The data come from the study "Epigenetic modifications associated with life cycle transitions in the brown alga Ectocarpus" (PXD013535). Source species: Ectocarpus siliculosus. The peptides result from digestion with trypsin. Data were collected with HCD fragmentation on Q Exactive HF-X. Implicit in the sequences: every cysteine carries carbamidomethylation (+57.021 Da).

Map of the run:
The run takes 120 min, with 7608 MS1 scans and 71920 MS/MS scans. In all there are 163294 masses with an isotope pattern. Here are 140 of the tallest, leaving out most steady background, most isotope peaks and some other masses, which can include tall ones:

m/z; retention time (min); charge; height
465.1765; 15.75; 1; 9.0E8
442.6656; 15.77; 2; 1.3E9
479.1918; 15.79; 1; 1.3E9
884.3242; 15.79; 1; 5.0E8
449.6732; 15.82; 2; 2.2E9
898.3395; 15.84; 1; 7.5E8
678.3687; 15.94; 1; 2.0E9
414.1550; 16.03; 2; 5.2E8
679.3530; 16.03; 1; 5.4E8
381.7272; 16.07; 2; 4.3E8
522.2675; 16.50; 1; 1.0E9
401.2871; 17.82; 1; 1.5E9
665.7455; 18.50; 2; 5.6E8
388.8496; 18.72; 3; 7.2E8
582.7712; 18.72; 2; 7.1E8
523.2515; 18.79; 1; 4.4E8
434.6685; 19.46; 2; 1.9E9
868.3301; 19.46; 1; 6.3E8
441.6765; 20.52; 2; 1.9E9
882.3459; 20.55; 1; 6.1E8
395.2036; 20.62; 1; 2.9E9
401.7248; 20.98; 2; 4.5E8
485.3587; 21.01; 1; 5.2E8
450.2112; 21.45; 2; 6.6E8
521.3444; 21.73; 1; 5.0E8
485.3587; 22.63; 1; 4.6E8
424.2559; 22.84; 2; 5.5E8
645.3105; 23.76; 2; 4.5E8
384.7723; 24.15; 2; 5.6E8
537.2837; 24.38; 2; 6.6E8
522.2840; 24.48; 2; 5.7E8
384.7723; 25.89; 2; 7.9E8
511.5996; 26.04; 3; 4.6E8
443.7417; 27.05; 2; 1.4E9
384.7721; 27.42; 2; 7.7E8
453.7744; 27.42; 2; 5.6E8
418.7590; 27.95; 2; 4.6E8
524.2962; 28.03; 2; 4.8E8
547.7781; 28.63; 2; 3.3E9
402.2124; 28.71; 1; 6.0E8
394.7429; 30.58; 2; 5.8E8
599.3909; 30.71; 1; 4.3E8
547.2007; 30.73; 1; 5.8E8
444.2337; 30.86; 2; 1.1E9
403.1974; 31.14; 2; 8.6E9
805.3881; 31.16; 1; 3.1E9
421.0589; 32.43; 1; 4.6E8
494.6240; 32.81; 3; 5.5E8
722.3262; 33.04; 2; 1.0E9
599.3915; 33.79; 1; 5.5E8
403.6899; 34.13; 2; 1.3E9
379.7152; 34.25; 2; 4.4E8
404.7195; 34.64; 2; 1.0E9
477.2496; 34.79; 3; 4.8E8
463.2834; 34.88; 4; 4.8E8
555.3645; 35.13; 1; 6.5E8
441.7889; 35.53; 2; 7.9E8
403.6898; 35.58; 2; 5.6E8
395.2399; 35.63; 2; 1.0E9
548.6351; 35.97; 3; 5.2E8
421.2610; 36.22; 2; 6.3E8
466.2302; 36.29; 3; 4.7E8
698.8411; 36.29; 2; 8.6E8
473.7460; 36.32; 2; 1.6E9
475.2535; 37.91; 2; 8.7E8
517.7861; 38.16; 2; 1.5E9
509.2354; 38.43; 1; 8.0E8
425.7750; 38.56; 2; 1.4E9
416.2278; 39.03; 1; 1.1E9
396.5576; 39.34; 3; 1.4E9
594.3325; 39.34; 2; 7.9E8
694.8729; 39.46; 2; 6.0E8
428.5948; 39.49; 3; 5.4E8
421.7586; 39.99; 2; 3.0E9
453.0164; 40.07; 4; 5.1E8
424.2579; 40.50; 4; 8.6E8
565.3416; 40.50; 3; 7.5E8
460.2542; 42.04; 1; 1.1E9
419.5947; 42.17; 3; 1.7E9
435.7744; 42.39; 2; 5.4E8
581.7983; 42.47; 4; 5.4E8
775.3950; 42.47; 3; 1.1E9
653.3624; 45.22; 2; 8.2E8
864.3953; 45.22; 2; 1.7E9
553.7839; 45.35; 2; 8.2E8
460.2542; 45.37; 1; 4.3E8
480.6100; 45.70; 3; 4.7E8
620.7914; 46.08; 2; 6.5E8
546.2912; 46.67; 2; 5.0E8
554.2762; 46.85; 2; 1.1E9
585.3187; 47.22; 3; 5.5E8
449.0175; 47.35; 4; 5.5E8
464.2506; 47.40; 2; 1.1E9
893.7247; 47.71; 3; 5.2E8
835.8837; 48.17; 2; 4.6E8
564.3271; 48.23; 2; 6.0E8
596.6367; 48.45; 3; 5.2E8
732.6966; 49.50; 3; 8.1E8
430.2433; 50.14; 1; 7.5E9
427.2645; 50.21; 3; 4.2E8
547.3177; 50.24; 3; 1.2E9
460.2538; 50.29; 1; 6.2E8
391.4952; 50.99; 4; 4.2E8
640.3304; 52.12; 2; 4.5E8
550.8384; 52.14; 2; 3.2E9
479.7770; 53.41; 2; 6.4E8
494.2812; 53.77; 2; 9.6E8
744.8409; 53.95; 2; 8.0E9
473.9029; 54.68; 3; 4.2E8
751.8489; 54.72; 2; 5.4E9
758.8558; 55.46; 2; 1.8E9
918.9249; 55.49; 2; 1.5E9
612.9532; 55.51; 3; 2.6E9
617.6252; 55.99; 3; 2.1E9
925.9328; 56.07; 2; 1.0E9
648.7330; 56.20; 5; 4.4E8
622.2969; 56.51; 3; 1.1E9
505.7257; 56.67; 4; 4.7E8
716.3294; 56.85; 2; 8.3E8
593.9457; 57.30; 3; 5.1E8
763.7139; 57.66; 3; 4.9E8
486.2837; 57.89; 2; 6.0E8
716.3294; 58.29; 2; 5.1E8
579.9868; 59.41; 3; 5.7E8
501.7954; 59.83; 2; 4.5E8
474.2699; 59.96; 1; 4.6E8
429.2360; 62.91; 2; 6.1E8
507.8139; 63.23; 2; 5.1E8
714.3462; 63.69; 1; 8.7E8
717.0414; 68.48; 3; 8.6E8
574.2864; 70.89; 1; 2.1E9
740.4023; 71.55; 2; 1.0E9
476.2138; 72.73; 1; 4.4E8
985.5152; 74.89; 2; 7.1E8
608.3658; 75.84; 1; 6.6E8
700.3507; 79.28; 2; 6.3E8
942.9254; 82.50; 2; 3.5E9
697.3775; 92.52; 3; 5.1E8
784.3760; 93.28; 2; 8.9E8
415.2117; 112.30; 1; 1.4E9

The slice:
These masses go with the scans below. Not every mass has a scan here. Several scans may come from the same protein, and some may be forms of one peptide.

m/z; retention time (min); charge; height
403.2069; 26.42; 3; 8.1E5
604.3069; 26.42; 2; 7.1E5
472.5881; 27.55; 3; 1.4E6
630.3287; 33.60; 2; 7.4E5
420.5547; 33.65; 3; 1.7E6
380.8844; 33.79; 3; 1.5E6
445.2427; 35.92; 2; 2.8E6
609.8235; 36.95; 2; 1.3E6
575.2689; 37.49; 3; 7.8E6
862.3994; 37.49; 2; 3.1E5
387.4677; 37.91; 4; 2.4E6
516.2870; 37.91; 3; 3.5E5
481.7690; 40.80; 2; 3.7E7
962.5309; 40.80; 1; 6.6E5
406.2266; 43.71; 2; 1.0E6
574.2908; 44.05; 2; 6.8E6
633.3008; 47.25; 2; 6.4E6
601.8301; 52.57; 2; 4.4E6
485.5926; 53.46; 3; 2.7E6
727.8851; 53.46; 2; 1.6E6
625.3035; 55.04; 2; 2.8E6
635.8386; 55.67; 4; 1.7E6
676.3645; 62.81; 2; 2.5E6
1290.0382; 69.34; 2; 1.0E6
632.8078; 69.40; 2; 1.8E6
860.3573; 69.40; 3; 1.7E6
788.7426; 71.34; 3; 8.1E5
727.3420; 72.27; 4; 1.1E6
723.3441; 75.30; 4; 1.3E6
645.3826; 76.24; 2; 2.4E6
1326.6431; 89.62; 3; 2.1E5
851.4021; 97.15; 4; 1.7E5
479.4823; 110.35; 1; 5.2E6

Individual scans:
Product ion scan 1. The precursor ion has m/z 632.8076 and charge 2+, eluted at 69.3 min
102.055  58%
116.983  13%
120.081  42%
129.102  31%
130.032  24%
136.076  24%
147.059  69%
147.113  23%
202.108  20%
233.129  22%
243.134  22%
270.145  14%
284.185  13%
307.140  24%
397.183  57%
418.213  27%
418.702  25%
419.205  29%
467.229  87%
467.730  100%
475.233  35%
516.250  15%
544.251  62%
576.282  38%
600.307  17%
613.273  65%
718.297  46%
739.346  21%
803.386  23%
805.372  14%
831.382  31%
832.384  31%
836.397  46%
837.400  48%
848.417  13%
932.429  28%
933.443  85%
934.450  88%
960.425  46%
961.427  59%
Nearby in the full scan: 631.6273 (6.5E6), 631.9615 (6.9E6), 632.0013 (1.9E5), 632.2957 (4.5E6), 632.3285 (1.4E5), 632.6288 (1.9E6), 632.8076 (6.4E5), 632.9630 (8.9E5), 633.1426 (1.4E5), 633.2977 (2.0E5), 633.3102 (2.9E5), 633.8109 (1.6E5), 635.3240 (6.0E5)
Ranked matches: {"SSLEYDYLFK": "weak"}
Protein: Rab11B, RAB family GTPase (Rab11B, D7G6B4), if the peptide is right
Peak labels: Imm-E = 102.06 | Imm-F = 120.08 | y1-H2O+ = 129.10 | Imm-Y = 136.08 | y1+ = 147.11 | b3-H2O+ = 270.15 | y6-NH3+ = 831.38 | y6-NH3+ isotope = 832.38 | y6+ = 848.42 | y7-NH3+ = 960.43

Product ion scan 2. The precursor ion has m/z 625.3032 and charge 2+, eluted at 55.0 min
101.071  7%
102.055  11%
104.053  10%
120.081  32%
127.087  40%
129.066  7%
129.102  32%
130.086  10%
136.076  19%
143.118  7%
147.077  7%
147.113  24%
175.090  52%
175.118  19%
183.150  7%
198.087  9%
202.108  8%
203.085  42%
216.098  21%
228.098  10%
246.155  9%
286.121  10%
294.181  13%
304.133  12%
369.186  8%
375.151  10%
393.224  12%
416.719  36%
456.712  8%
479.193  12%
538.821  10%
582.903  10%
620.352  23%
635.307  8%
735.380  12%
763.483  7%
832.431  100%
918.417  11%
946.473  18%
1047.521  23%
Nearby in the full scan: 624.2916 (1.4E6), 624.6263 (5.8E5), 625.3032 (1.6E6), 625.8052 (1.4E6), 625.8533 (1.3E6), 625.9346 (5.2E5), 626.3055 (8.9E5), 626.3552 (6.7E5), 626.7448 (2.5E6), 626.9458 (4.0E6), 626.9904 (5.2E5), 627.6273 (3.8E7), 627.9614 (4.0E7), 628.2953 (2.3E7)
Ranked matches: {"AMTNPDNLFAR": "very strong"}
Protein: VOC domain-containing protein (Esi_0020_0105, D8LHX0)
Peak labels: Imm-M = 104.05 | Imm-F = 120.08 | a2+ = 175.09 | y1+ = 175.12 | int(TN-H2O) = 198.09 | b2+ = 203.09 | int(TN) = 216.10 | y2+ = 246.16 | b3-H2O+ = 286.12 | b3+ = 304.13 | y3+ = 393.22 | y7++ = 416.72 | y5+ = 620.35 | y6+ = 735.38 | y7+ = 832.43 | y8+ = 946.47 | y9+ = 1047.52

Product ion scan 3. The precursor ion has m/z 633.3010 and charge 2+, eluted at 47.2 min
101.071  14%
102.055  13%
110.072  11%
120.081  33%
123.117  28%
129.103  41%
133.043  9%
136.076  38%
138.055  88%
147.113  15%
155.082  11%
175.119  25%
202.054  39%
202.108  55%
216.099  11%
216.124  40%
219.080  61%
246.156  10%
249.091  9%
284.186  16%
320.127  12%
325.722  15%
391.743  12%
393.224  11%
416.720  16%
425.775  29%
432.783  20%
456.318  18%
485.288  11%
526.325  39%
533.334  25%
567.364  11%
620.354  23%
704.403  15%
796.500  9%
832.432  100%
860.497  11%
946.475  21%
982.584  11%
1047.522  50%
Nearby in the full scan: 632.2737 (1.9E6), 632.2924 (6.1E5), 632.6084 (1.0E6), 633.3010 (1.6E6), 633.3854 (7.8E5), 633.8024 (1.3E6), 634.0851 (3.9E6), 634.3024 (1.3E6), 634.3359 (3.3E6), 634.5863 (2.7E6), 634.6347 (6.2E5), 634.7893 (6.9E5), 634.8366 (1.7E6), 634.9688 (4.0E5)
Against scan 2, the neutral mass is about 16.00 Da heavier. Shared peaks include that scan's y1+, y2+, y3+, y5+, y7+, y7++, y8+ and y9+. Shifted by that mass: that scan's b2+ to 219.08, b3+ to 320.13.
Ranked matches: {"AM(+15.99)TNPDNLFAR": "very strong"}
Protein: VOC domain-containing protein (Esi_0020_0105, D8LHX0)
Peak labels: Imm-F = 120.08 | b2-CH4SO+ = 155.08 | y1+ = 175.12 | b2+ = 219.08 | y2+ = 246.16 | b3+ = 320.13 | y3+ = 393.22 | y7++ = 416.72 | y5+ = 620.35 | y7+ = 832.43 | y8+ = 946.48 | y9+ = 1047.52

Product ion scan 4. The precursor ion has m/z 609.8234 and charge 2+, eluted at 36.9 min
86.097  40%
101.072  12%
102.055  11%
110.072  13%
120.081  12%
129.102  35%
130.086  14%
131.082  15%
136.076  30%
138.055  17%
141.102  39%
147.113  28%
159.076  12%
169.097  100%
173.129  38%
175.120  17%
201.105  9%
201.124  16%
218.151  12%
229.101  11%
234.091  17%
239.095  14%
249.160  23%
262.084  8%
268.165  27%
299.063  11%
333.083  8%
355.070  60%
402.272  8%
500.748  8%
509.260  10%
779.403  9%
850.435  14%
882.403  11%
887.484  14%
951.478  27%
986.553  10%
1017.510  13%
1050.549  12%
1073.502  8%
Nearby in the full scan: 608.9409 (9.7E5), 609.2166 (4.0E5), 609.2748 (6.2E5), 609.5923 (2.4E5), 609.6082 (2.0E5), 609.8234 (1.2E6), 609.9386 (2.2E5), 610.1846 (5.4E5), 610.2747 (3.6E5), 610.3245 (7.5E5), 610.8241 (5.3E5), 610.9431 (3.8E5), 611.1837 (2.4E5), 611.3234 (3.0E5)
Ranked matches: {"PAVTAM(+15.99)TEALAK": "very strong"}
Protein: ornithine carbamoyltransferase (OTC, D8LLH5)
Peak labels: Imm-L/I = 86.10 | Imm-E = 102.06 | y1-H2O+ = 129.10 | y1-NH3+ = 130.09 | a2+ = 141.10 | y1+ = 147.11 | b2+ = 169.10 | y2-NH3+ = 201.12 | y2+ = 218.15 | b3+ = 268.17 | y4+ = 402.27 | y7+ = 779.40 | y8+ = 850.44 | y9-CH4SO+ = 887.48 | y9+ = 951.48 | y10-CH4SO+ = 986.55 | y10+ = 1050.55

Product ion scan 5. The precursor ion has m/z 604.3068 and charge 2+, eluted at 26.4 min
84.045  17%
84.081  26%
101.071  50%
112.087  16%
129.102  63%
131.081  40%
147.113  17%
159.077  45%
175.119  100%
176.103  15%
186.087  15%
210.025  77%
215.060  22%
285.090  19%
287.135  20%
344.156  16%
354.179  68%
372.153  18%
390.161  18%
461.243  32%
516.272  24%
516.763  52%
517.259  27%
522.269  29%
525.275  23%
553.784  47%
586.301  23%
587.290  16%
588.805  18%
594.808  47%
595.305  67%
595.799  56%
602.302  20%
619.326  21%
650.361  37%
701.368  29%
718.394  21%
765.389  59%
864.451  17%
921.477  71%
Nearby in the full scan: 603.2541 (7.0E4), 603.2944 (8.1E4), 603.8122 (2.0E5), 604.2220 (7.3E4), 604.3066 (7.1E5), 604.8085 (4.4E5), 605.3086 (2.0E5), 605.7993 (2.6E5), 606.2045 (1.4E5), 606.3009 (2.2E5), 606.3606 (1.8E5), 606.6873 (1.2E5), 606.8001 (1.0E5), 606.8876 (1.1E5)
Ranked matches: {"TGQGVDKAFER": "very strong"}
Protein: Rab11B, RAB family GTPase (Rab11B, D7G6B4)
Peak labels: Imm-E-H2O = 84.05 | Imm-K-NH3 = 84.08 | Imm-Q = 101.07 | Imm-R-NH3 = 112.09 | a2+ = 131.08 | b2+ = 159.08 | y1+ = 175.12 | int(GQ) = 186.09 | b3+ = 287.14 | b4+ = 344.16 | y8++ = 461.24 | y9-H2O++ = 516.27 | y9-NH3++ = 516.76 | y4+ = 522.27 | y9++ = 525.28 | y10++ = 553.78 | precursor-H2O++ = 595.31 | precursor-NH3++ = 595.80 | y5+ = 650.36 | y6+ = 765.39 | y7+ = 864.45 | y8+ = 921.48

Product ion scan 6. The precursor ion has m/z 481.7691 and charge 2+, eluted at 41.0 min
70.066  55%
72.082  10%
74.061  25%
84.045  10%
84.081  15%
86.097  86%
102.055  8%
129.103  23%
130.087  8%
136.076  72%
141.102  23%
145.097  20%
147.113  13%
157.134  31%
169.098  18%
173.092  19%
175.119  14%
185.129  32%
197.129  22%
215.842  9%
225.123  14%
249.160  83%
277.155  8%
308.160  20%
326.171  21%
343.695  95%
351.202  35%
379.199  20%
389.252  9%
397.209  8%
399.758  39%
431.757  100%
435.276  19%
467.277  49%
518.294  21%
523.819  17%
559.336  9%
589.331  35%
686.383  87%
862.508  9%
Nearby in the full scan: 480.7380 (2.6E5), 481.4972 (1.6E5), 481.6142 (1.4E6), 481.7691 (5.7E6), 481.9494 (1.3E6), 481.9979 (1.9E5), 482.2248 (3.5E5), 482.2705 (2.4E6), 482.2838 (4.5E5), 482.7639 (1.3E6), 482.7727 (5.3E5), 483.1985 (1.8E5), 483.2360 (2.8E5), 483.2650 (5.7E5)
Ranked matches: {"YIPAETLR": "strong"}
Protein: Light harvesting complex protein (LHCP32, D7FV33)
Peak labels: Imm-P = 70.07 | Imm-T = 74.06 | Imm-E-H2O = 84.05 | Imm-L/I = 86.10 | Imm-E = 102.06 | Imm-Y = 136.08 | int(PA-CO) = 141.10 | int(PA) = 169.10 | y1+ = 175.12 | a2+ = 249.16 | b2+ = 277.16 | y6++ = 343.70 | y3+ = 389.25 | y4+ = 518.29 | y5+ = 589.33 | y6+ = 686.38

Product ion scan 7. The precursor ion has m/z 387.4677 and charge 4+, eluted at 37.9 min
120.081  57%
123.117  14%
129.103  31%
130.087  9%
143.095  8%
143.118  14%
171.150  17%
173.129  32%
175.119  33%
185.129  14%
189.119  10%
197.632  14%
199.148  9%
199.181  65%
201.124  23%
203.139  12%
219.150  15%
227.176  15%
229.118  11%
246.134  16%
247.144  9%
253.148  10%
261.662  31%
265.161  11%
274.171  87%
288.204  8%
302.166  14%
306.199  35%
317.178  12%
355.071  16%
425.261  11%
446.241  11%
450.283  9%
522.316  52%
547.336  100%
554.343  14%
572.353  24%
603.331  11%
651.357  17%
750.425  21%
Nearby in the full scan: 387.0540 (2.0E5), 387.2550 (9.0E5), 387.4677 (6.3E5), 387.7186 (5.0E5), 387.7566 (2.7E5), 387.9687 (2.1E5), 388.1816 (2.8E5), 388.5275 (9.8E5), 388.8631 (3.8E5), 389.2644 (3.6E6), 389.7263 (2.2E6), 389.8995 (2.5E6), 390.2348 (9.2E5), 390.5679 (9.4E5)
Ranked matches: {"KHGVEFVVEPHLR": "very strong"}
Protein: VOC domain-containing protein (Esi_0020_0105, D8LHX0)
Peak labels: Imm-F = 120.08 | y1+ = 175.12 | y4-NH3++ = 253.15 | y4++ = 261.66 | y2+ = 288.20 | y5-H2O++ = 317.18 | y3+ = 425.26 | y4+ = 522.32 | y5+ = 651.36 | y6+ = 750.43

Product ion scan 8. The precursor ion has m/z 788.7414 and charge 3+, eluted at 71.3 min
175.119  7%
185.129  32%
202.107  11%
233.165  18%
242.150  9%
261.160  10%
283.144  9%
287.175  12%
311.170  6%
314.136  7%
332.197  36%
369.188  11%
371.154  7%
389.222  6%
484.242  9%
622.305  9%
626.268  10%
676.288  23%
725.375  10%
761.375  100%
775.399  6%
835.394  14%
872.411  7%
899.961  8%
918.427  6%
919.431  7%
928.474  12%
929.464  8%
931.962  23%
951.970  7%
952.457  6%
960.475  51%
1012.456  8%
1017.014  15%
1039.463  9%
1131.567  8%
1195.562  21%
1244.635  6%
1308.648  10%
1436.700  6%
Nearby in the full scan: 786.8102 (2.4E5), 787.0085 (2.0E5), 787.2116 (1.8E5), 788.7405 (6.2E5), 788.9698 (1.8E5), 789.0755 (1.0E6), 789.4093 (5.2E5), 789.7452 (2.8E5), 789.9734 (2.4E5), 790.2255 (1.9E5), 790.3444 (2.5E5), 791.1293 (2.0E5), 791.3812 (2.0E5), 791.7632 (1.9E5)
Ranked matches: {"ALFLGPTDIQLGVNESM(+15.99)KDTAK": "strong"}
Protein: ornithine carbamoyltransferase (OTC, D8LLH5)
Peak labels: b2+ = 185.13 | int(PTD) = 314.14 | b3+ = 332.20 | int(GPTD) = 371.15 | y14++ = 775.40 | y17-CH4SO++ = 899.96 | y18-CH4SO++ = 928.47 | y17++ = 931.96 | y18++ = 960.48 | y19++ = 1017.01 | y9+ = 1039.46 | y11-CH4SO+ = 1131.57 | y11+ = 1195.56 | y12+ = 1308.65 | y13+ = 1436.70

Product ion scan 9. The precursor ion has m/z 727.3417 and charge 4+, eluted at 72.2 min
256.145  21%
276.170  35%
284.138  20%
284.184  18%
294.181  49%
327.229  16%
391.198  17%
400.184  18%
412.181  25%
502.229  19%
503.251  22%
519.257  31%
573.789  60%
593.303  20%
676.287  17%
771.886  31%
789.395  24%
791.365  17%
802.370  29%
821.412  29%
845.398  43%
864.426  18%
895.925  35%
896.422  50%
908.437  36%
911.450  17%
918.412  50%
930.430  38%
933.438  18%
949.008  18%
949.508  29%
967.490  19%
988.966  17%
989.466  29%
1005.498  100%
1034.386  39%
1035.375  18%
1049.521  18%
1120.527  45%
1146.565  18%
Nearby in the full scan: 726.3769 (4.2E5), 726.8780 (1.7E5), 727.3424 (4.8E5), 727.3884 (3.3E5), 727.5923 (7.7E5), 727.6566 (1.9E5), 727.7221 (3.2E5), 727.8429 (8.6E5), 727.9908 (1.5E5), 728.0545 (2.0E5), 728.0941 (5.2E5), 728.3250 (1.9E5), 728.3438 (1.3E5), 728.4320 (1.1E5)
Ranked matches: {"FKDQPGEQWTM(+15.99)FFKDPSGNNLEFK": "very strong"}
Protein: VOC domain-containing protein (Esi_0020_0105, D8LHX0)
Peak labels: b2+ = 276.17 | y2+ = 294.18 | b3+ = 391.20 | int(QPGE) = 412.18 | b4-NH3+ = 502.23 | y9++ = 503.25 | b4+ = 519.26 | y13++ = 771.89 | b7+ = 802.37 | y7+ = 821.41 | y14++ = 845.40 | y15++ = 895.93 | y15++ isotope = 896.42 | y8+ = 908.44 | b8+ = 930.43 | y16++ = 988.97 | y16++ isotope = 989.47 | y9+ = 1005.50 | y10+ = 1120.53

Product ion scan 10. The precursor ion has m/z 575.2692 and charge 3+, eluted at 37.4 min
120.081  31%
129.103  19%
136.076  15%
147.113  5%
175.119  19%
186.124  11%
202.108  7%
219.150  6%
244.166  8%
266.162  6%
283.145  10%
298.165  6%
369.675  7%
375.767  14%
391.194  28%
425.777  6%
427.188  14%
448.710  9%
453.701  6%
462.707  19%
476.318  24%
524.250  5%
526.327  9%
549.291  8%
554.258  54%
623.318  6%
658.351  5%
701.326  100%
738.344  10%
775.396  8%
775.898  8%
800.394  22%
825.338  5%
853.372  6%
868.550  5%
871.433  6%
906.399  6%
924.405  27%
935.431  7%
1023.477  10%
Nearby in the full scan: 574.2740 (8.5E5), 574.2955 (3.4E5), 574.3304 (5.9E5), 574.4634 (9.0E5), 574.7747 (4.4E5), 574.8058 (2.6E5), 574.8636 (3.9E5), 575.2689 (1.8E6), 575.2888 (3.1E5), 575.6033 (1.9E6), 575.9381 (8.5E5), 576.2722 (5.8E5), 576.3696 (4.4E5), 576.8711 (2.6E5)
Ranked matches: {"HKEEVDDAVFYSER": "very strong"}
Protein: ornithine carbamoyltransferase (OTC, D8LLH5)
Peak labels: Imm-F = 120.08 | Imm-Y = 136.08 | y1+ = 175.12 | b2+ = 266.16 | b6++ = 369.68 | y3+ = 391.19 | b7++ = 427.19 | b8-H2O++ = 453.70 | b8++ = 462.71 | b4+ = 524.25 | y4+ = 554.26 | b5+ = 623.32 | y5+ = 701.33 | b6+ = 738.34 | y6+ = 800.39 | b7+ = 853.37 | y7+ = 871.43 | b8-H2O+ = 906.40 | b8+ = 924.41 | b9+ = 1023.48

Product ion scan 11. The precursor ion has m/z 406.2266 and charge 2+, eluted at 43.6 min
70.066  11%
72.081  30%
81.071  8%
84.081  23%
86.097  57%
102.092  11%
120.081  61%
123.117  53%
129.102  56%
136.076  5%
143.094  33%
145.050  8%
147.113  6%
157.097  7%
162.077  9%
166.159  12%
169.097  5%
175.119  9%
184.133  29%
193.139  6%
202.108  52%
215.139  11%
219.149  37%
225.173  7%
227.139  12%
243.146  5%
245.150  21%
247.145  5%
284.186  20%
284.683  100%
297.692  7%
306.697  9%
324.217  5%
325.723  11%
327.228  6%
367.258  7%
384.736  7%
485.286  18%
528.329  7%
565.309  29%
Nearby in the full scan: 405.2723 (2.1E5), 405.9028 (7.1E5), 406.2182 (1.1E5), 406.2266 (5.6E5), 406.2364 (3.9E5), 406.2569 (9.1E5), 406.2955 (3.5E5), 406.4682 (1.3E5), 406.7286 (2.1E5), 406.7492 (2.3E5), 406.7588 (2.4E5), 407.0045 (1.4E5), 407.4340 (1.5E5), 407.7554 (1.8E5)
Ranked matches: none found

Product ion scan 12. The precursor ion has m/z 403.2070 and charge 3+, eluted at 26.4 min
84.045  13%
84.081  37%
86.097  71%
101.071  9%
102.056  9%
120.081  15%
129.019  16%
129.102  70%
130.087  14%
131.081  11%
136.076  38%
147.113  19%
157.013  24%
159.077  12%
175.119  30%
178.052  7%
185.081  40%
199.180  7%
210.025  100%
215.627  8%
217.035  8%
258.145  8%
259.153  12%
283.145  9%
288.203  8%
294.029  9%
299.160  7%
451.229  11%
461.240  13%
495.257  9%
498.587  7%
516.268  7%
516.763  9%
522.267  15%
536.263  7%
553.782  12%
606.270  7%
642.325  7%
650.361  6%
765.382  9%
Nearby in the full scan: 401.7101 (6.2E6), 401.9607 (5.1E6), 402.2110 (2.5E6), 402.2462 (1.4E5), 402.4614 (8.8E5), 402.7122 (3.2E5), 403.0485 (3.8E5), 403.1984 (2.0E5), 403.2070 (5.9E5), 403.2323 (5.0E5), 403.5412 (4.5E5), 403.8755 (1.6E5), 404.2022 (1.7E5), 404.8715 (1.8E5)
Same neutral mass as scan 5, in a different charge state and at about the same time. Shared peaks include that scan's b2+, y1+, y4+, y5+, y6+, y8++ and y10++.
Ranked matches: {"TGQGVDKAFER": "very strong"}
Protein: Rab11B, RAB family GTPase (Rab11B, D7G6B4)
Peak labels: Imm-E-H2O = 84.05 | Imm-K-NH3 = 84.08 | Imm-Q = 101.07 | Imm-E = 102.06 | Imm-F = 120.08 | a2+ = 131.08 | b2+ = 159.08 | y1+ = 175.12 | y3+ = 451.23 | y8++ = 461.24 | y9-H2O++ = 516.27 | y9-NH3++ = 516.76 | y4+ = 522.27 | y10++ = 553.78 | y5+ = 650.36 | y6+ = 765.38

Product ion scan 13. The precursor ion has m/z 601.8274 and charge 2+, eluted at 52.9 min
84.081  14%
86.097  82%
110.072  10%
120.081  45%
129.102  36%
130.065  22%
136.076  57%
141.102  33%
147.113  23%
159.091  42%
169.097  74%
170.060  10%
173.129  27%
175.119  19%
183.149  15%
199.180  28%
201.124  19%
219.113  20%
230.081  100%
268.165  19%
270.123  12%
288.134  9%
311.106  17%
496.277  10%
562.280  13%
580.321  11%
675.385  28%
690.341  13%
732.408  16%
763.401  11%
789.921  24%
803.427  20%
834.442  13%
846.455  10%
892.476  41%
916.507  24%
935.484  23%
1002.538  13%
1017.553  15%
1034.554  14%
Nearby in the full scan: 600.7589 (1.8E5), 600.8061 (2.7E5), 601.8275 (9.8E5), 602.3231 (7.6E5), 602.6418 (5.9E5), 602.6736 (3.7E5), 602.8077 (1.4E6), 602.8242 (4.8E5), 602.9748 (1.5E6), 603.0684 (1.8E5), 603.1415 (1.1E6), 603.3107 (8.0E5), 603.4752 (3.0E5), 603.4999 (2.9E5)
Compared with scan 4, this peptide measures about 15.99 Da lighter. The peaks in common include that scan's b2+, b3+ and y1+. Moved by the same mass: scan 4's y7+ to 763.40, y8+ to 834.44, y9+ to 935.48, y10+ to 1034.55.
Ranked matches: {"PAVTAMTEALAK": "strong"}
Protein: ornithine carbamoyltransferase (OTC, D8LLH5)
Peak labels: Imm-K-NH3 = 84.08 | Imm-L/I = 86.10 | y1-H2O+ = 129.10 | a2+ = 141.10 | y1+ = 147.11 | b2+ = 169.10 | y2-NH3+ = 201.12 | b3+ = 268.17 | y7+ = 763.40 | y8+ = 834.44 | y9+ = 935.48 | y10+ = 1034.55

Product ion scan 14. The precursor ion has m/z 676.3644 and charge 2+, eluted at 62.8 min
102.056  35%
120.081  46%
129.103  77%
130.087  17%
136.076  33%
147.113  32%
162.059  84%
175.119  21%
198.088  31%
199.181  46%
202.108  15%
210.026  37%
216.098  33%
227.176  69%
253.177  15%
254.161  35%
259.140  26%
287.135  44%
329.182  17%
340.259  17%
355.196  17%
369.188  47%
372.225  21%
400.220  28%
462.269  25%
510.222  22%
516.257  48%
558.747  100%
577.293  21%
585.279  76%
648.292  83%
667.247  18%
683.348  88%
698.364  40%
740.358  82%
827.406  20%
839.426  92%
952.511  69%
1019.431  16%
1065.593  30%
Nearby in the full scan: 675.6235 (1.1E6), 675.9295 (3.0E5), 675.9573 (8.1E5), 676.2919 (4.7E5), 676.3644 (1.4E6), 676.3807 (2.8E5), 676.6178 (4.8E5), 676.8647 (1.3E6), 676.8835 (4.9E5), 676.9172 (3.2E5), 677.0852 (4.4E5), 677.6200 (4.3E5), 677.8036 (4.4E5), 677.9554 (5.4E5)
Ranked matches: {"ASGALLVYDVTSR": "very strong"}
Protein: Rab11B, RAB family GTPase (Rab11B, D7G6B4)
Peak labels: Imm-Y = 136.08 | y1+ = 175.12 | b3-H2O+ = 198.09 | b3+ = 216.10 | a4+ = 259.14 | b4+ = 287.14 | int(SGAL) = 329.18 | a5+ = 372.23 | b5+ = 400.22 | y4+ = 462.27 | y5+ = 577.29 | y6+ = 740.36 | y7+ = 839.43 | y8+ = 952.51 | y9+ = 1065.59

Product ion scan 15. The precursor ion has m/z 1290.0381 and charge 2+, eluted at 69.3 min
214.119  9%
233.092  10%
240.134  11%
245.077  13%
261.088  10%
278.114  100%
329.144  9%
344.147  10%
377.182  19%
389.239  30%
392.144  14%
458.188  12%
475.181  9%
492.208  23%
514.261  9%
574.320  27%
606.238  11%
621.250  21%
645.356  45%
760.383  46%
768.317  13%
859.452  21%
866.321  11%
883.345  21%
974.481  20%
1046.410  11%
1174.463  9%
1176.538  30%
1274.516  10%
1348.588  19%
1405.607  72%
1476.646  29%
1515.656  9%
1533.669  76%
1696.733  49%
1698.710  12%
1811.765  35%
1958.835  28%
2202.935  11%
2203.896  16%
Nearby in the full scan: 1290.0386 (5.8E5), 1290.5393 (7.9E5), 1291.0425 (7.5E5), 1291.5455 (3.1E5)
Ranked matches: {"YNVDEFDYGAGGDSDDVDAGQKEL": "very strong"}
Protein: VOC domain-containing protein (Esi_0020_0105, D8LHX0)
Peak labels: int(NV) = 214.12 | int(DE) = 245.08 | b2-NH3+ = 261.09 | b2+ = 278.11 | int(NVD) = 329.14 | int(VDE) = 344.15 | b3+ = 377.18 | y3+ = 389.24 | int(DEF) = 392.14 | int(NVDE) = 458.19 | b4-NH3+ = 475.18 | b4+ = 492.21 | y5+ = 574.32 | b5+ = 621.25 | y6+ = 645.36 | y7+ = 760.38 | b6+ = 768.32 | y8+ = 859.45 | b7-NH3+ = 866.32 | b7+ = 883.35 | y9+ = 974.48 | b8+ = 1046.41 | b10+ = 1174.46 | y11+ = 1176.54 | y13+ = 1348.59 | y14+ = 1405.61 | y15+ = 1476.65 | y16-H2O+ = 1515.66 | y16+ = 1533.67 | y17+ = 1696.73 | y18+ = 1811.77 | y19+ = 1958.84

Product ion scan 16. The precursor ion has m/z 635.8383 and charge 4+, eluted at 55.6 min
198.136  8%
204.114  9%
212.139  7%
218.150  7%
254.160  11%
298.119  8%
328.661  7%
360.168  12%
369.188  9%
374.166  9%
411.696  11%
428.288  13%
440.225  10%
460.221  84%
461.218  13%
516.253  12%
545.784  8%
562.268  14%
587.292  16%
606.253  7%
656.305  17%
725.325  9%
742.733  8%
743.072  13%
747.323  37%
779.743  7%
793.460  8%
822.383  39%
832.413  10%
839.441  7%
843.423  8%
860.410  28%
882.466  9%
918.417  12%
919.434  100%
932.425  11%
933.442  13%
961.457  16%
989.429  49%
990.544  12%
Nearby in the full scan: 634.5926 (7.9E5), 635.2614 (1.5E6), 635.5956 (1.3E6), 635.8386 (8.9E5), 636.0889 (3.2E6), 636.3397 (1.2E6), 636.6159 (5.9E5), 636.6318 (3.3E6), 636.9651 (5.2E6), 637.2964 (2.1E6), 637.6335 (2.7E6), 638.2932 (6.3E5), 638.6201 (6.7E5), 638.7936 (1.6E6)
Ranked matches: {"WQSGSLRPFHHAFPVHDLPLAK": "weak"}
Protein: VOC domain-containing protein (Esi_0020_0105, D8LHX0), if the peptide is right
Peak labels: y2+ = 218.15 | b2-NH3+ = 298.12 | y4+ = 428.29 | y20+++ = 742.73 | y20+++ isotope = 743.07 | y7+ = 793.46

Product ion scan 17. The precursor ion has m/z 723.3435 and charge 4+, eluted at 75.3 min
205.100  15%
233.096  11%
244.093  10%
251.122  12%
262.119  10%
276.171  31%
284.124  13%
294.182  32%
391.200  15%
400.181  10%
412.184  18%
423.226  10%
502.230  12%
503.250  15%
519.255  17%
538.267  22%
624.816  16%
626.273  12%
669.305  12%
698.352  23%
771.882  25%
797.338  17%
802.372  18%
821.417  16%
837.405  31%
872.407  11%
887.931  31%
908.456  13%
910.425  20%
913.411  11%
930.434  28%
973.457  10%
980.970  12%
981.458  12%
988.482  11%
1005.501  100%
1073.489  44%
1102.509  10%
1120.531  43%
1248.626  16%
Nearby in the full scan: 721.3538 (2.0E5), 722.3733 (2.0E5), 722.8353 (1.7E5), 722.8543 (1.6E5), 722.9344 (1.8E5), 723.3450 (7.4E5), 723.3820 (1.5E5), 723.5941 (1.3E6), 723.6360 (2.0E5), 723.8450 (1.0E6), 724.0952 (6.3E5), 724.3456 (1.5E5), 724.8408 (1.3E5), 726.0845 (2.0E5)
Against scan 9, the neutral mass is about 15.99 Da lighter. Shared peaks include that scan's b8+, y2+, y7+, y8+, y9+, y9++, y10+ and y13++. Moved by the same mass, divided by the ion's charge: scan 9's y14++ to 837.41, y15++ to 887.93, y16++ to 980.97.
Ranked matches: {"FKDQPGEQWTMFFKDPSGNNLEFK": "very strong"}
Protein: VOC domain-containing protein (Esi_0020_0105, D8LHX0)
Peak labels: int(TM-CO) = 205.10 | int(TM) = 233.10 | int(DQ) = 244.09 | b2+ = 276.17 | int(PGE) = 284.12 | y2+ = 294.18 | b3+ = 391.20 | int(QPGE) = 412.18 | y3+ = 423.23 | b4-NH3+ = 502.23 | y9++ = 503.25 | b4+ = 519.26 | int(FFKD) = 538.27 | y11++ = 624.82 | y12++ = 698.35 | y13++ = 771.88 | b7+ = 802.37 | y7+ = 821.42 | y14++ = 837.41 | y22+++ = 872.41 | y15++ = 887.93 | y8+ = 908.46 | b8-NH3+ = 913.41 | b8+ = 930.43 | y16++ = 980.97 | y9-NH3+ = 988.48 | y9+ = 1005.50 | y10-H2O+ = 1102.51 | y10+ = 1120.53 | y11+ = 1248.63

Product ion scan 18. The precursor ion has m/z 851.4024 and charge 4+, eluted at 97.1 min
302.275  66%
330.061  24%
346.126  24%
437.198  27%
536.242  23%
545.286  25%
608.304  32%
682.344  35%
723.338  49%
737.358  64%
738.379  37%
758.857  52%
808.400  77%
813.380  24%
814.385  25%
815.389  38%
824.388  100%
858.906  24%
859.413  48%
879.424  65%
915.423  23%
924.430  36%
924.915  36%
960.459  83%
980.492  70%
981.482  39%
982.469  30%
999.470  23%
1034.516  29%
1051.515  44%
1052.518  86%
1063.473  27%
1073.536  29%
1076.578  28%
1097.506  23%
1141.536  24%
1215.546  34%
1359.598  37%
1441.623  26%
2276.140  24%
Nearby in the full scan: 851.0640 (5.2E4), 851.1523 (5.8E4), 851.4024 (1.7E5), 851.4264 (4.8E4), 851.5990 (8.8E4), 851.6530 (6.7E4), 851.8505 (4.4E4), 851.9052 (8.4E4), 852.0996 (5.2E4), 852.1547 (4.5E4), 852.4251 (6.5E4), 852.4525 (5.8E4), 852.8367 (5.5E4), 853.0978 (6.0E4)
Ranked matches: {"IKDYEGYQVTDELMSLAADDAIFMHCLPR via the M+1 peak": "strong"}
Protein: ornithine carbamoyltransferase (OTC, D8LLH5)
Peak labels: int(TDE) = 346.13 | y4+ = 545.29 | y5+ = 682.34 | y12++ = 723.34 | y13++ = 758.86 | y6+ = 813.38 | y6+ isotope = 814.39 | y14++ = 815.39 | y15++ = 858.91 | y15++ isotope = 859.41 | y16-H2O++ = 915.42 | y16++ = 924.43 | y7+ = 960.46 | b19-NH3++ = 1063.47 | y8+ = 1073.54 | b12+ = 1441.62

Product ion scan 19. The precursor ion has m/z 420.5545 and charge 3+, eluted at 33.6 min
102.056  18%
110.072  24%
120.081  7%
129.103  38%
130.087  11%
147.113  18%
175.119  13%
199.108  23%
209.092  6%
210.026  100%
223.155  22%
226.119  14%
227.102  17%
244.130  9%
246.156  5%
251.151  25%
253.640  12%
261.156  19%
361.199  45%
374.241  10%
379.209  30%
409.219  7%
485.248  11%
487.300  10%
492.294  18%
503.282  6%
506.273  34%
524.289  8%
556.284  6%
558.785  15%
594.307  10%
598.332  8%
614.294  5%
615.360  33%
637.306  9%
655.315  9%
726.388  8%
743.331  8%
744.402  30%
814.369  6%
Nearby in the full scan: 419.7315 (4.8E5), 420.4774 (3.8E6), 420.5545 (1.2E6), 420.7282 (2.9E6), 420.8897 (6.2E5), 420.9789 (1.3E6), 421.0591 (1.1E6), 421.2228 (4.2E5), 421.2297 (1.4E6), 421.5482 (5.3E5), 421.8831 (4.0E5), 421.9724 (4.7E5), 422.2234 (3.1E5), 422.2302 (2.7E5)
Ranked matches: {"QRPDGTVPSFR": "strong"}
Protein: Rab11B, RAB family GTPase (Rab11B, D7G6B4)
Peak labels: Imm-F = 120.08 | y1+ = 175.12 | y4++ = 253.64 | y3+ = 409.22 | y4+ = 506.27 | b6-H2O+ = 637.31 | b6+ = 655.32
Likely also present: HIQLAVRNDEELNK, 4+, precursor 420.48. Ions: y1+ = 147.11 | b2+ = 251.15 | y2+ = 261.16 | y3+ = 374.24 | b3+ = 379.21 | b4+ = 492.29 | y4+ = 503.28

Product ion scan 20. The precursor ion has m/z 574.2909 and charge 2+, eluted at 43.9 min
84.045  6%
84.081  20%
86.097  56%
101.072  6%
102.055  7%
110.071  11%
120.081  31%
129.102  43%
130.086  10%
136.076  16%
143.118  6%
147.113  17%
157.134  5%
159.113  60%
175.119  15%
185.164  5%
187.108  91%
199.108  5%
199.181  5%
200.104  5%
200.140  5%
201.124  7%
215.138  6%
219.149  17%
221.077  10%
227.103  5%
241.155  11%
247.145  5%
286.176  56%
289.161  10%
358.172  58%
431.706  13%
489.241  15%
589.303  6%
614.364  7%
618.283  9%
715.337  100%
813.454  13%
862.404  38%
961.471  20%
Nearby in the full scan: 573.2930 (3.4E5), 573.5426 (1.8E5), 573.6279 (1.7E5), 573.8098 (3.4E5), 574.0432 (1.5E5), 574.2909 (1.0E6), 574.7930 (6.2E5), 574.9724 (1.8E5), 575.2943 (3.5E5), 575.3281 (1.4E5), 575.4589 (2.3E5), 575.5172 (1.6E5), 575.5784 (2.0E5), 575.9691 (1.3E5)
Ranked matches: {"SVVFPEAENR": "very strong"}
Protein: ornithine carbamoyltransferase (OTC, D8LLH5)
Peak labels: Imm-E-H2O = 84.05 | Imm-E = 102.06 | Imm-F = 120.08 | a2+ = 159.11 | y1+ = 175.12 | b2+ = 187.11 | int(PE-CO) = 199.11 | int(VF-CO) = 219.15 | int(PE) = 227.10 | int(VF) = 247.15 | b3+ = 286.18 | y2+ = 289.16 | y6++ = 358.17 | y7++ = 431.71 | y4+ = 489.24 | y5+ = 618.28 | y6+ = 715.34 | y7+ = 862.40 | y8+ = 961.47

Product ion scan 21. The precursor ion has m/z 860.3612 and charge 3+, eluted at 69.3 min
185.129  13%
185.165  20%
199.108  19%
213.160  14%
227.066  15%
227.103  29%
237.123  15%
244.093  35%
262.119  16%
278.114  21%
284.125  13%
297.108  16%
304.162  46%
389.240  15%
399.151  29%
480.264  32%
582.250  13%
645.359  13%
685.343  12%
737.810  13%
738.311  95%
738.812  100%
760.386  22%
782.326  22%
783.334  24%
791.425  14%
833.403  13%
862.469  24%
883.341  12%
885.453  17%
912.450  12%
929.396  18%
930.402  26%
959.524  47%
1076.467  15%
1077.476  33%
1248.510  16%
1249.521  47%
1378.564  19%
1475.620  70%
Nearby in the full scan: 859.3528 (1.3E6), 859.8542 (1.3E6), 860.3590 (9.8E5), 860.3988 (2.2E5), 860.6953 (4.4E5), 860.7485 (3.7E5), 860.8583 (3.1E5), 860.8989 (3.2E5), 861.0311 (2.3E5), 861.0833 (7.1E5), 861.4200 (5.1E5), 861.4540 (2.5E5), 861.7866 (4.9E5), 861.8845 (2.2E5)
Same neutral mass as scan 15, in a different charge state and at about the same time. The peaks in common include scan 15's b2+, b7+, y3+, y6+ and y7+.
Ranked matches: {"YNVDEFDYGAGGDSDDVDAGQKEL": "strong"}
Protein: VOC domain-containing protein (Esi_0020_0105, D8LHX0)
Peak labels: b2+ = 278.11 | y3+ = 389.24 | y6+ = 645.36 | y7+ = 760.39 | b7+ = 883.34

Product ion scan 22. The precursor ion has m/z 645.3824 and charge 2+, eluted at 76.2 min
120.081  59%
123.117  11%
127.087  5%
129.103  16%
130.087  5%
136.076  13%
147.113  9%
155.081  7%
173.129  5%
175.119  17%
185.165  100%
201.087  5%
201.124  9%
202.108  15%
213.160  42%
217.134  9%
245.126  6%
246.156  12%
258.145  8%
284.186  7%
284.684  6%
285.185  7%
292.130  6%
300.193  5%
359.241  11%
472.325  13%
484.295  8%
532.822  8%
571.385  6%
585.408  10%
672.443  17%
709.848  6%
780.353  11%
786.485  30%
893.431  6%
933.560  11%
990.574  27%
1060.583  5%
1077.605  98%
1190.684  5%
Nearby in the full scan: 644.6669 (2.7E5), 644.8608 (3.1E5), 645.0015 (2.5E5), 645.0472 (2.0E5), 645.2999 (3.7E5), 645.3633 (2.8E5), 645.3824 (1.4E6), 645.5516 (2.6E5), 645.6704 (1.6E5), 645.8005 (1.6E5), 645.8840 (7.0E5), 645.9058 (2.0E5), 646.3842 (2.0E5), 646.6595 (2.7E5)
Ranked matches: {"VLSGFNSLLLAR": "very strong"}
Protein: ornithine carbamoyltransferase (OTC, D8LLH5)
Peak labels: Imm-F = 120.08 | int(LS-CO) = 173.13 | y1+ = 175.12 | a2+ = 185.17 | int(LS) = 201.12 | b2+ = 213.16 | y2+ = 246.16 | int(LSG) = 258.15 | int(SGF) = 292.13 | b3+ = 300.19 | y3+ = 359.24 | y4+ = 472.33 | y5+ = 585.41 | y6+ = 672.44 | y7+ = 786.49 | y8+ = 933.56 | y9+ = 990.57 | y10-NH3+ = 1060.58 | y10+ = 1077.61 | y11+ = 1190.68

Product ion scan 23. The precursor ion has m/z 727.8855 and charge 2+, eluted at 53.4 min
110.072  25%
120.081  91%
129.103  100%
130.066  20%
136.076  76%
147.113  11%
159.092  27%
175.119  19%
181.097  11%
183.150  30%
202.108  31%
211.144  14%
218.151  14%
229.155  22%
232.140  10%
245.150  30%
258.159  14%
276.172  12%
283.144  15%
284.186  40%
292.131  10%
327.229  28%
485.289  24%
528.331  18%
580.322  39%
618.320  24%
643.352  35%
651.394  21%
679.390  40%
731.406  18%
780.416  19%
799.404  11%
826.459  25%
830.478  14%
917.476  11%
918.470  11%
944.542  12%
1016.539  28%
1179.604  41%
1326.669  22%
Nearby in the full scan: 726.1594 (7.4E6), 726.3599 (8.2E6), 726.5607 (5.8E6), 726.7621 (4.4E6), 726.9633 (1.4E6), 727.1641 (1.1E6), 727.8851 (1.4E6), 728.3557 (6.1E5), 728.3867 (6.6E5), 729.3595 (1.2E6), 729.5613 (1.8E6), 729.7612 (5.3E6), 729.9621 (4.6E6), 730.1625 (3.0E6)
Ranked matches: {"KFYGEVLGLSEGR": "very strong"}
Protein: VOC domain-containing protein (Esi_0020_0105, D8LHX0)
Peak labels: Imm-F = 120.08 | Imm-Y = 136.08 | y1+ = 175.12 | y2+ = 232.14 | b2-H2O+ = 258.16 | b2+ = 276.17 | y6+ = 618.32 | y7+ = 731.41 | y8+ = 830.48 | y10+ = 1016.54 | y11+ = 1179.60 | y12+ = 1326.67

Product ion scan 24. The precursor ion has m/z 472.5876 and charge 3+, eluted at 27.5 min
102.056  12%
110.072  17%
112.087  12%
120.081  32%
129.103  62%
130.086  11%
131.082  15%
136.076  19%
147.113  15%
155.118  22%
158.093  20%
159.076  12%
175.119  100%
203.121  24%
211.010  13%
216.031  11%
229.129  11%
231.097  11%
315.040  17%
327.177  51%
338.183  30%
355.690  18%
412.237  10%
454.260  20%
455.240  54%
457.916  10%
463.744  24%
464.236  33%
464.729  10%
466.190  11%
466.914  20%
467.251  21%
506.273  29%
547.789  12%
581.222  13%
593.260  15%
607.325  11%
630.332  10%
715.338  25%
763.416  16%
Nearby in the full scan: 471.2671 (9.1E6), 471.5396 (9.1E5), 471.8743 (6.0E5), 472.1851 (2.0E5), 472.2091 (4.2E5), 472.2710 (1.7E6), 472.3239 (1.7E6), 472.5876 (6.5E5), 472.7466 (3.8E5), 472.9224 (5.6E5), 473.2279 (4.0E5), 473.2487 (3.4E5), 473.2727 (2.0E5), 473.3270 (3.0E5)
Ranked matches: {"RQRPDGTVPSFR": "very strong"}
Protein: Rab11B, RAB family GTPase (Rab11B, D7G6B4)
Peak labels: Imm-R-NH3 = 112.09 | Imm-F = 120.08 | y1-NH3+ = 158.09 | y1+ = 175.12 | b5++ = 327.18 | b6++ = 355.69 | precursor-NH3+++ = 466.91 | precursor-NH3+++ isotope = 467.25 | y4+ = 506.27 | b10++ = 547.79 | y11++ = 630.33 | y7+ = 763.42

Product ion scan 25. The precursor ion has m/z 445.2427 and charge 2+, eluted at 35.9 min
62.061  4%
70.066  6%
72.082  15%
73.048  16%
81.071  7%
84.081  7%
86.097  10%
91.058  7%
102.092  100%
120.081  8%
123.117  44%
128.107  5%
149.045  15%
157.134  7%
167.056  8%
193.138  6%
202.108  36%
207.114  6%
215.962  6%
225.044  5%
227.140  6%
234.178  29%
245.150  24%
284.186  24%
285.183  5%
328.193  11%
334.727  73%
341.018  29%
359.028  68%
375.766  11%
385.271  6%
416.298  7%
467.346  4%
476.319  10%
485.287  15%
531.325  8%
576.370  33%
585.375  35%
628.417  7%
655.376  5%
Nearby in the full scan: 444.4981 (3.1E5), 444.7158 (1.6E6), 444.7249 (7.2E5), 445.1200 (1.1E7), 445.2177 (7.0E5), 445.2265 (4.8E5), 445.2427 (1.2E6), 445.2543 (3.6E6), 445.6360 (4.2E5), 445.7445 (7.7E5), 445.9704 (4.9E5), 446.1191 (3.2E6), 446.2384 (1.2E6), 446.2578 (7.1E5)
Ranked matches: {"FSPGLGSPK": "weak"}
Protein: Coatomer protein complex, gamma sub-unit (CPC1, D7FX42), if the peptide is right
Peak labels: Imm-P = 70.07 | Imm-K-NH3 = 84.08 | Imm-L/I = 86.10 | Imm-F = 120.08 | a2+ = 207.11 | y2-NH3+ = 227.14 | y7++ = 328.19 | y7+ = 655.38

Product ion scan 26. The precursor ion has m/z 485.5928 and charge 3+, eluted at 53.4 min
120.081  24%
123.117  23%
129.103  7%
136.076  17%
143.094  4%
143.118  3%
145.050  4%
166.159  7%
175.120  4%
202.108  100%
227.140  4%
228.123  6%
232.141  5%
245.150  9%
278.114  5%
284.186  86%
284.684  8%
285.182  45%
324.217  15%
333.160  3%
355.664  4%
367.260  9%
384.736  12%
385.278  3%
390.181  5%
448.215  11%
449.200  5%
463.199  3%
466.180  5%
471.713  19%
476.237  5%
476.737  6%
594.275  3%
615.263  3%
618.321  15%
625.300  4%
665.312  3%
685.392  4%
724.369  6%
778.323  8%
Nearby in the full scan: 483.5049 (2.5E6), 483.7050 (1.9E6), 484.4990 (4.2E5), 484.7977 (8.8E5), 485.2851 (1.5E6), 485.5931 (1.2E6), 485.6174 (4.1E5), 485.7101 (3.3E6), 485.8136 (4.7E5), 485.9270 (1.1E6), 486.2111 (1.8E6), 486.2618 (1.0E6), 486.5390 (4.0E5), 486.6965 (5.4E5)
Same neutral mass as scan 23, in a different charge state and at about the same time. Recurring here: that scan's y1+, y2+ and y6+.
Ranked matches: {"KFYGEVLGLSEGR": "very strong"}
Protein: VOC domain-containing protein (Esi_0020_0105, D8LHX0)
Peak labels: Imm-F = 120.08 | Imm-Y = 136.08 | y1+ = 175.12 | y2+ = 232.14 | y4+ = 448.22 | y6+ = 618.32 | b5+ = 625.30 | b6+ = 724.37

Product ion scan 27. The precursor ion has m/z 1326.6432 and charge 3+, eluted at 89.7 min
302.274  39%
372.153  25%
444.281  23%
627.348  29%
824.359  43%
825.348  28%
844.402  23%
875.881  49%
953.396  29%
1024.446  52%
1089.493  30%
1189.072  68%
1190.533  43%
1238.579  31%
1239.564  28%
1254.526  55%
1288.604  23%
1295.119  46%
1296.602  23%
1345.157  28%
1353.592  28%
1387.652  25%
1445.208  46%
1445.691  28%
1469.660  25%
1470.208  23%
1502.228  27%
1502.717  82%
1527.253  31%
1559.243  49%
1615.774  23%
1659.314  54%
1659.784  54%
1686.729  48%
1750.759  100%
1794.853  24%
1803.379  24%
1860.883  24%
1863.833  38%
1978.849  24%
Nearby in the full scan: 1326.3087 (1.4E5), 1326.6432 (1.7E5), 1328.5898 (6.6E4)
Ranked matches: {"NAADSNSSLLDSLVLVGN(+0.98)KVDLPNADVTEAEQESSAM(+15.99)R via the M+1 peak": "weak", "NAADSNSSLLDSLVLVGNKVDLPNADVTEAEQESSAM(+15.99)R via the M+2 peak": "very weak"}
Protein: Rab11B, RAB family GTPase (Rab11B, D7G6B4)
Peak labels (first sequence): b4+ = 372.15 | y7+ = 824.36 | y16++ = 875.88 | y8+ = 953.40 | y9+ = 1024.45 | y11-CH4SO+ = 1190.53 | y11+ = 1254.53 | b13+ = 1288.60 | y25++ = 1345.16 | y12+ = 1353.59 | b14+ = 1387.65 | y27++ = 1445.21 | y28++ = 1502.72 | y29++ = 1559.24 | y31++ = 1659.31 | y16+ = 1750.76 | y34-NH3++ = 1794.85 | y34++ = 1803.38 | y35++ = 1860.88 | y17+ = 1863.83 | y18+ = 1978.85

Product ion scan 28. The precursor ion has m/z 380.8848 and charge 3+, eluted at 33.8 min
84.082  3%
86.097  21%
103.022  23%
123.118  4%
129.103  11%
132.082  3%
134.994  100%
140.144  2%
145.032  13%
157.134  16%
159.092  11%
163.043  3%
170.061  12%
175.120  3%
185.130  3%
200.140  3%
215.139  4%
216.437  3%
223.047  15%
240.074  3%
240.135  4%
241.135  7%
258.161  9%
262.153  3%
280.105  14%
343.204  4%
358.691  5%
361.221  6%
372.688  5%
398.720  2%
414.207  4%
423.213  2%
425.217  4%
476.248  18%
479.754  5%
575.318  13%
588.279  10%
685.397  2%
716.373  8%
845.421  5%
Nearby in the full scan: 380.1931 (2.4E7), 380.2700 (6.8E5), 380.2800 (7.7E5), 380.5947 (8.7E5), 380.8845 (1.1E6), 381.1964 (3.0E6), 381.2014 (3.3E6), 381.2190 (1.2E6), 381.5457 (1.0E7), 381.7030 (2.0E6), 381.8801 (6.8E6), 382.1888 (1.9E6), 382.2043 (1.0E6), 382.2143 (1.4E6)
Ranked matches: no peptide assigned

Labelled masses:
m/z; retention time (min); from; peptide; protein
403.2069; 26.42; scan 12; TGQGVDKAFER; Rab11B
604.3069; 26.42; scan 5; TGQGVDKAFER; Rab11B
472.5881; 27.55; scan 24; RQRPDGTVPSFR; Rab11B
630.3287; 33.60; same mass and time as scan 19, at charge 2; QRPDGTVPSFR; Rab11B
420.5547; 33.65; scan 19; QRPDGTVPSFR; Rab11B
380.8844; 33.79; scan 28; no label; -
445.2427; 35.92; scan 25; FSPGLGSPK (uncertain); CPC1, if the peptide is right
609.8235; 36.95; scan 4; PAVTAM(+15.99)TEALAK; OTC
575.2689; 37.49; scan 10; HKEEVDDAVFYSER; OTC
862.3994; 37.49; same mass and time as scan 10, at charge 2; HKEEVDDAVFYSER; OTC
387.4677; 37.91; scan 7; KHGVEFVVEPHLR; VOC domain-containing protein (D8LHX0)
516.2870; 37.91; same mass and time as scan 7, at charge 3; KHGVEFVVEPHLR; VOC domain-containing protein (D8LHX0)
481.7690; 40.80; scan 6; YIPAETLR; LHCP32
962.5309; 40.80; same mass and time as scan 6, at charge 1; YIPAETLR; LHCP32
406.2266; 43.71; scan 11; no label; -
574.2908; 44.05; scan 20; SVVFPEAENR; OTC
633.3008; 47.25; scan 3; AM(+15.99)TNPDNLFAR; VOC domain-containing protein (D8LHX0)
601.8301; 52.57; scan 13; PAVTAMTEALAK; OTC
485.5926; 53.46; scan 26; KFYGEVLGLSEGR; VOC domain-containing protein (D8LHX0)
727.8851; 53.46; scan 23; KFYGEVLGLSEGR; VOC domain-containing protein (D8LHX0)
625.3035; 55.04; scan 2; AMTNPDNLFAR; VOC domain-containing protein (D8LHX0)
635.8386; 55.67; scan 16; WQSGSLRPFHHAFPVHDLPLAK (uncertain); VOC domain-containing protein (D8LHX0), if the peptide is right
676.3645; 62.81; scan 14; ASGALLVYDVTSR; Rab11B
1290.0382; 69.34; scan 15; YNVDEFDYGAGGDSDDVDAGQKEL; VOC domain-containing protein (D8LHX0)
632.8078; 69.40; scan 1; SSLEYDYLFK (uncertain); Rab11B, if the peptide is right
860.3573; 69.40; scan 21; YNVDEFDYGAGGDSDDVDAGQKEL; VOC domain-containing protein (D8LHX0)
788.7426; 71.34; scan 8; ALFLGPTDIQLGVNESM(+15.99)KDTAK; OTC
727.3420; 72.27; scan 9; FKDQPGEQWTM(+15.99)FFKDPSGNNLEFK; VOC domain-containing protein (D8LHX0)
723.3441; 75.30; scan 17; FKDQPGEQWTMFFKDPSGNNLEFK; VOC domain-containing protein (D8LHX0)
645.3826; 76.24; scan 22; VLSGFNSLLLAR; OTC
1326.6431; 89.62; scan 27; NAADSNSSLLDSLVLVGN(+0.98)KVDLPNADVTEAEQESSAM(+15.99)R via the M+1 peak (uncertain); Rab11B
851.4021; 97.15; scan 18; IKDYEGYQVTDELMSLAADDAIFMHCLPR via the M+1 peak; OTC
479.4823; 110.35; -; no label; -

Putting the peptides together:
- Scans 2, 3, 7, 9, 15, 17, 21, 23 and 26: 5 peptides of VOC domain-containing protein (Esi_0020_0105, D8LHX0). These scans cover residues 41-53 and 114-185 of its 185 residues. Scan 16 may belong here too.
- Scans 4, 8, 10, 13, 18, 20 and 22: 6 peptides of ornithine carbamoyltransferase (OTC, D8LLH5). These scans cover residues 84-117, 203-214 and 254-306 of its 320 residues.
- Scans 5, 12, 14, 19, 24 and 27: 5 peptides of Rab11B, RAB family GTPase (Rab11B, D7G6B4). These scans cover residues 38-49, 97-109, 125-162 and 175-185 of its 229 residues. Scan 1 may belong here too.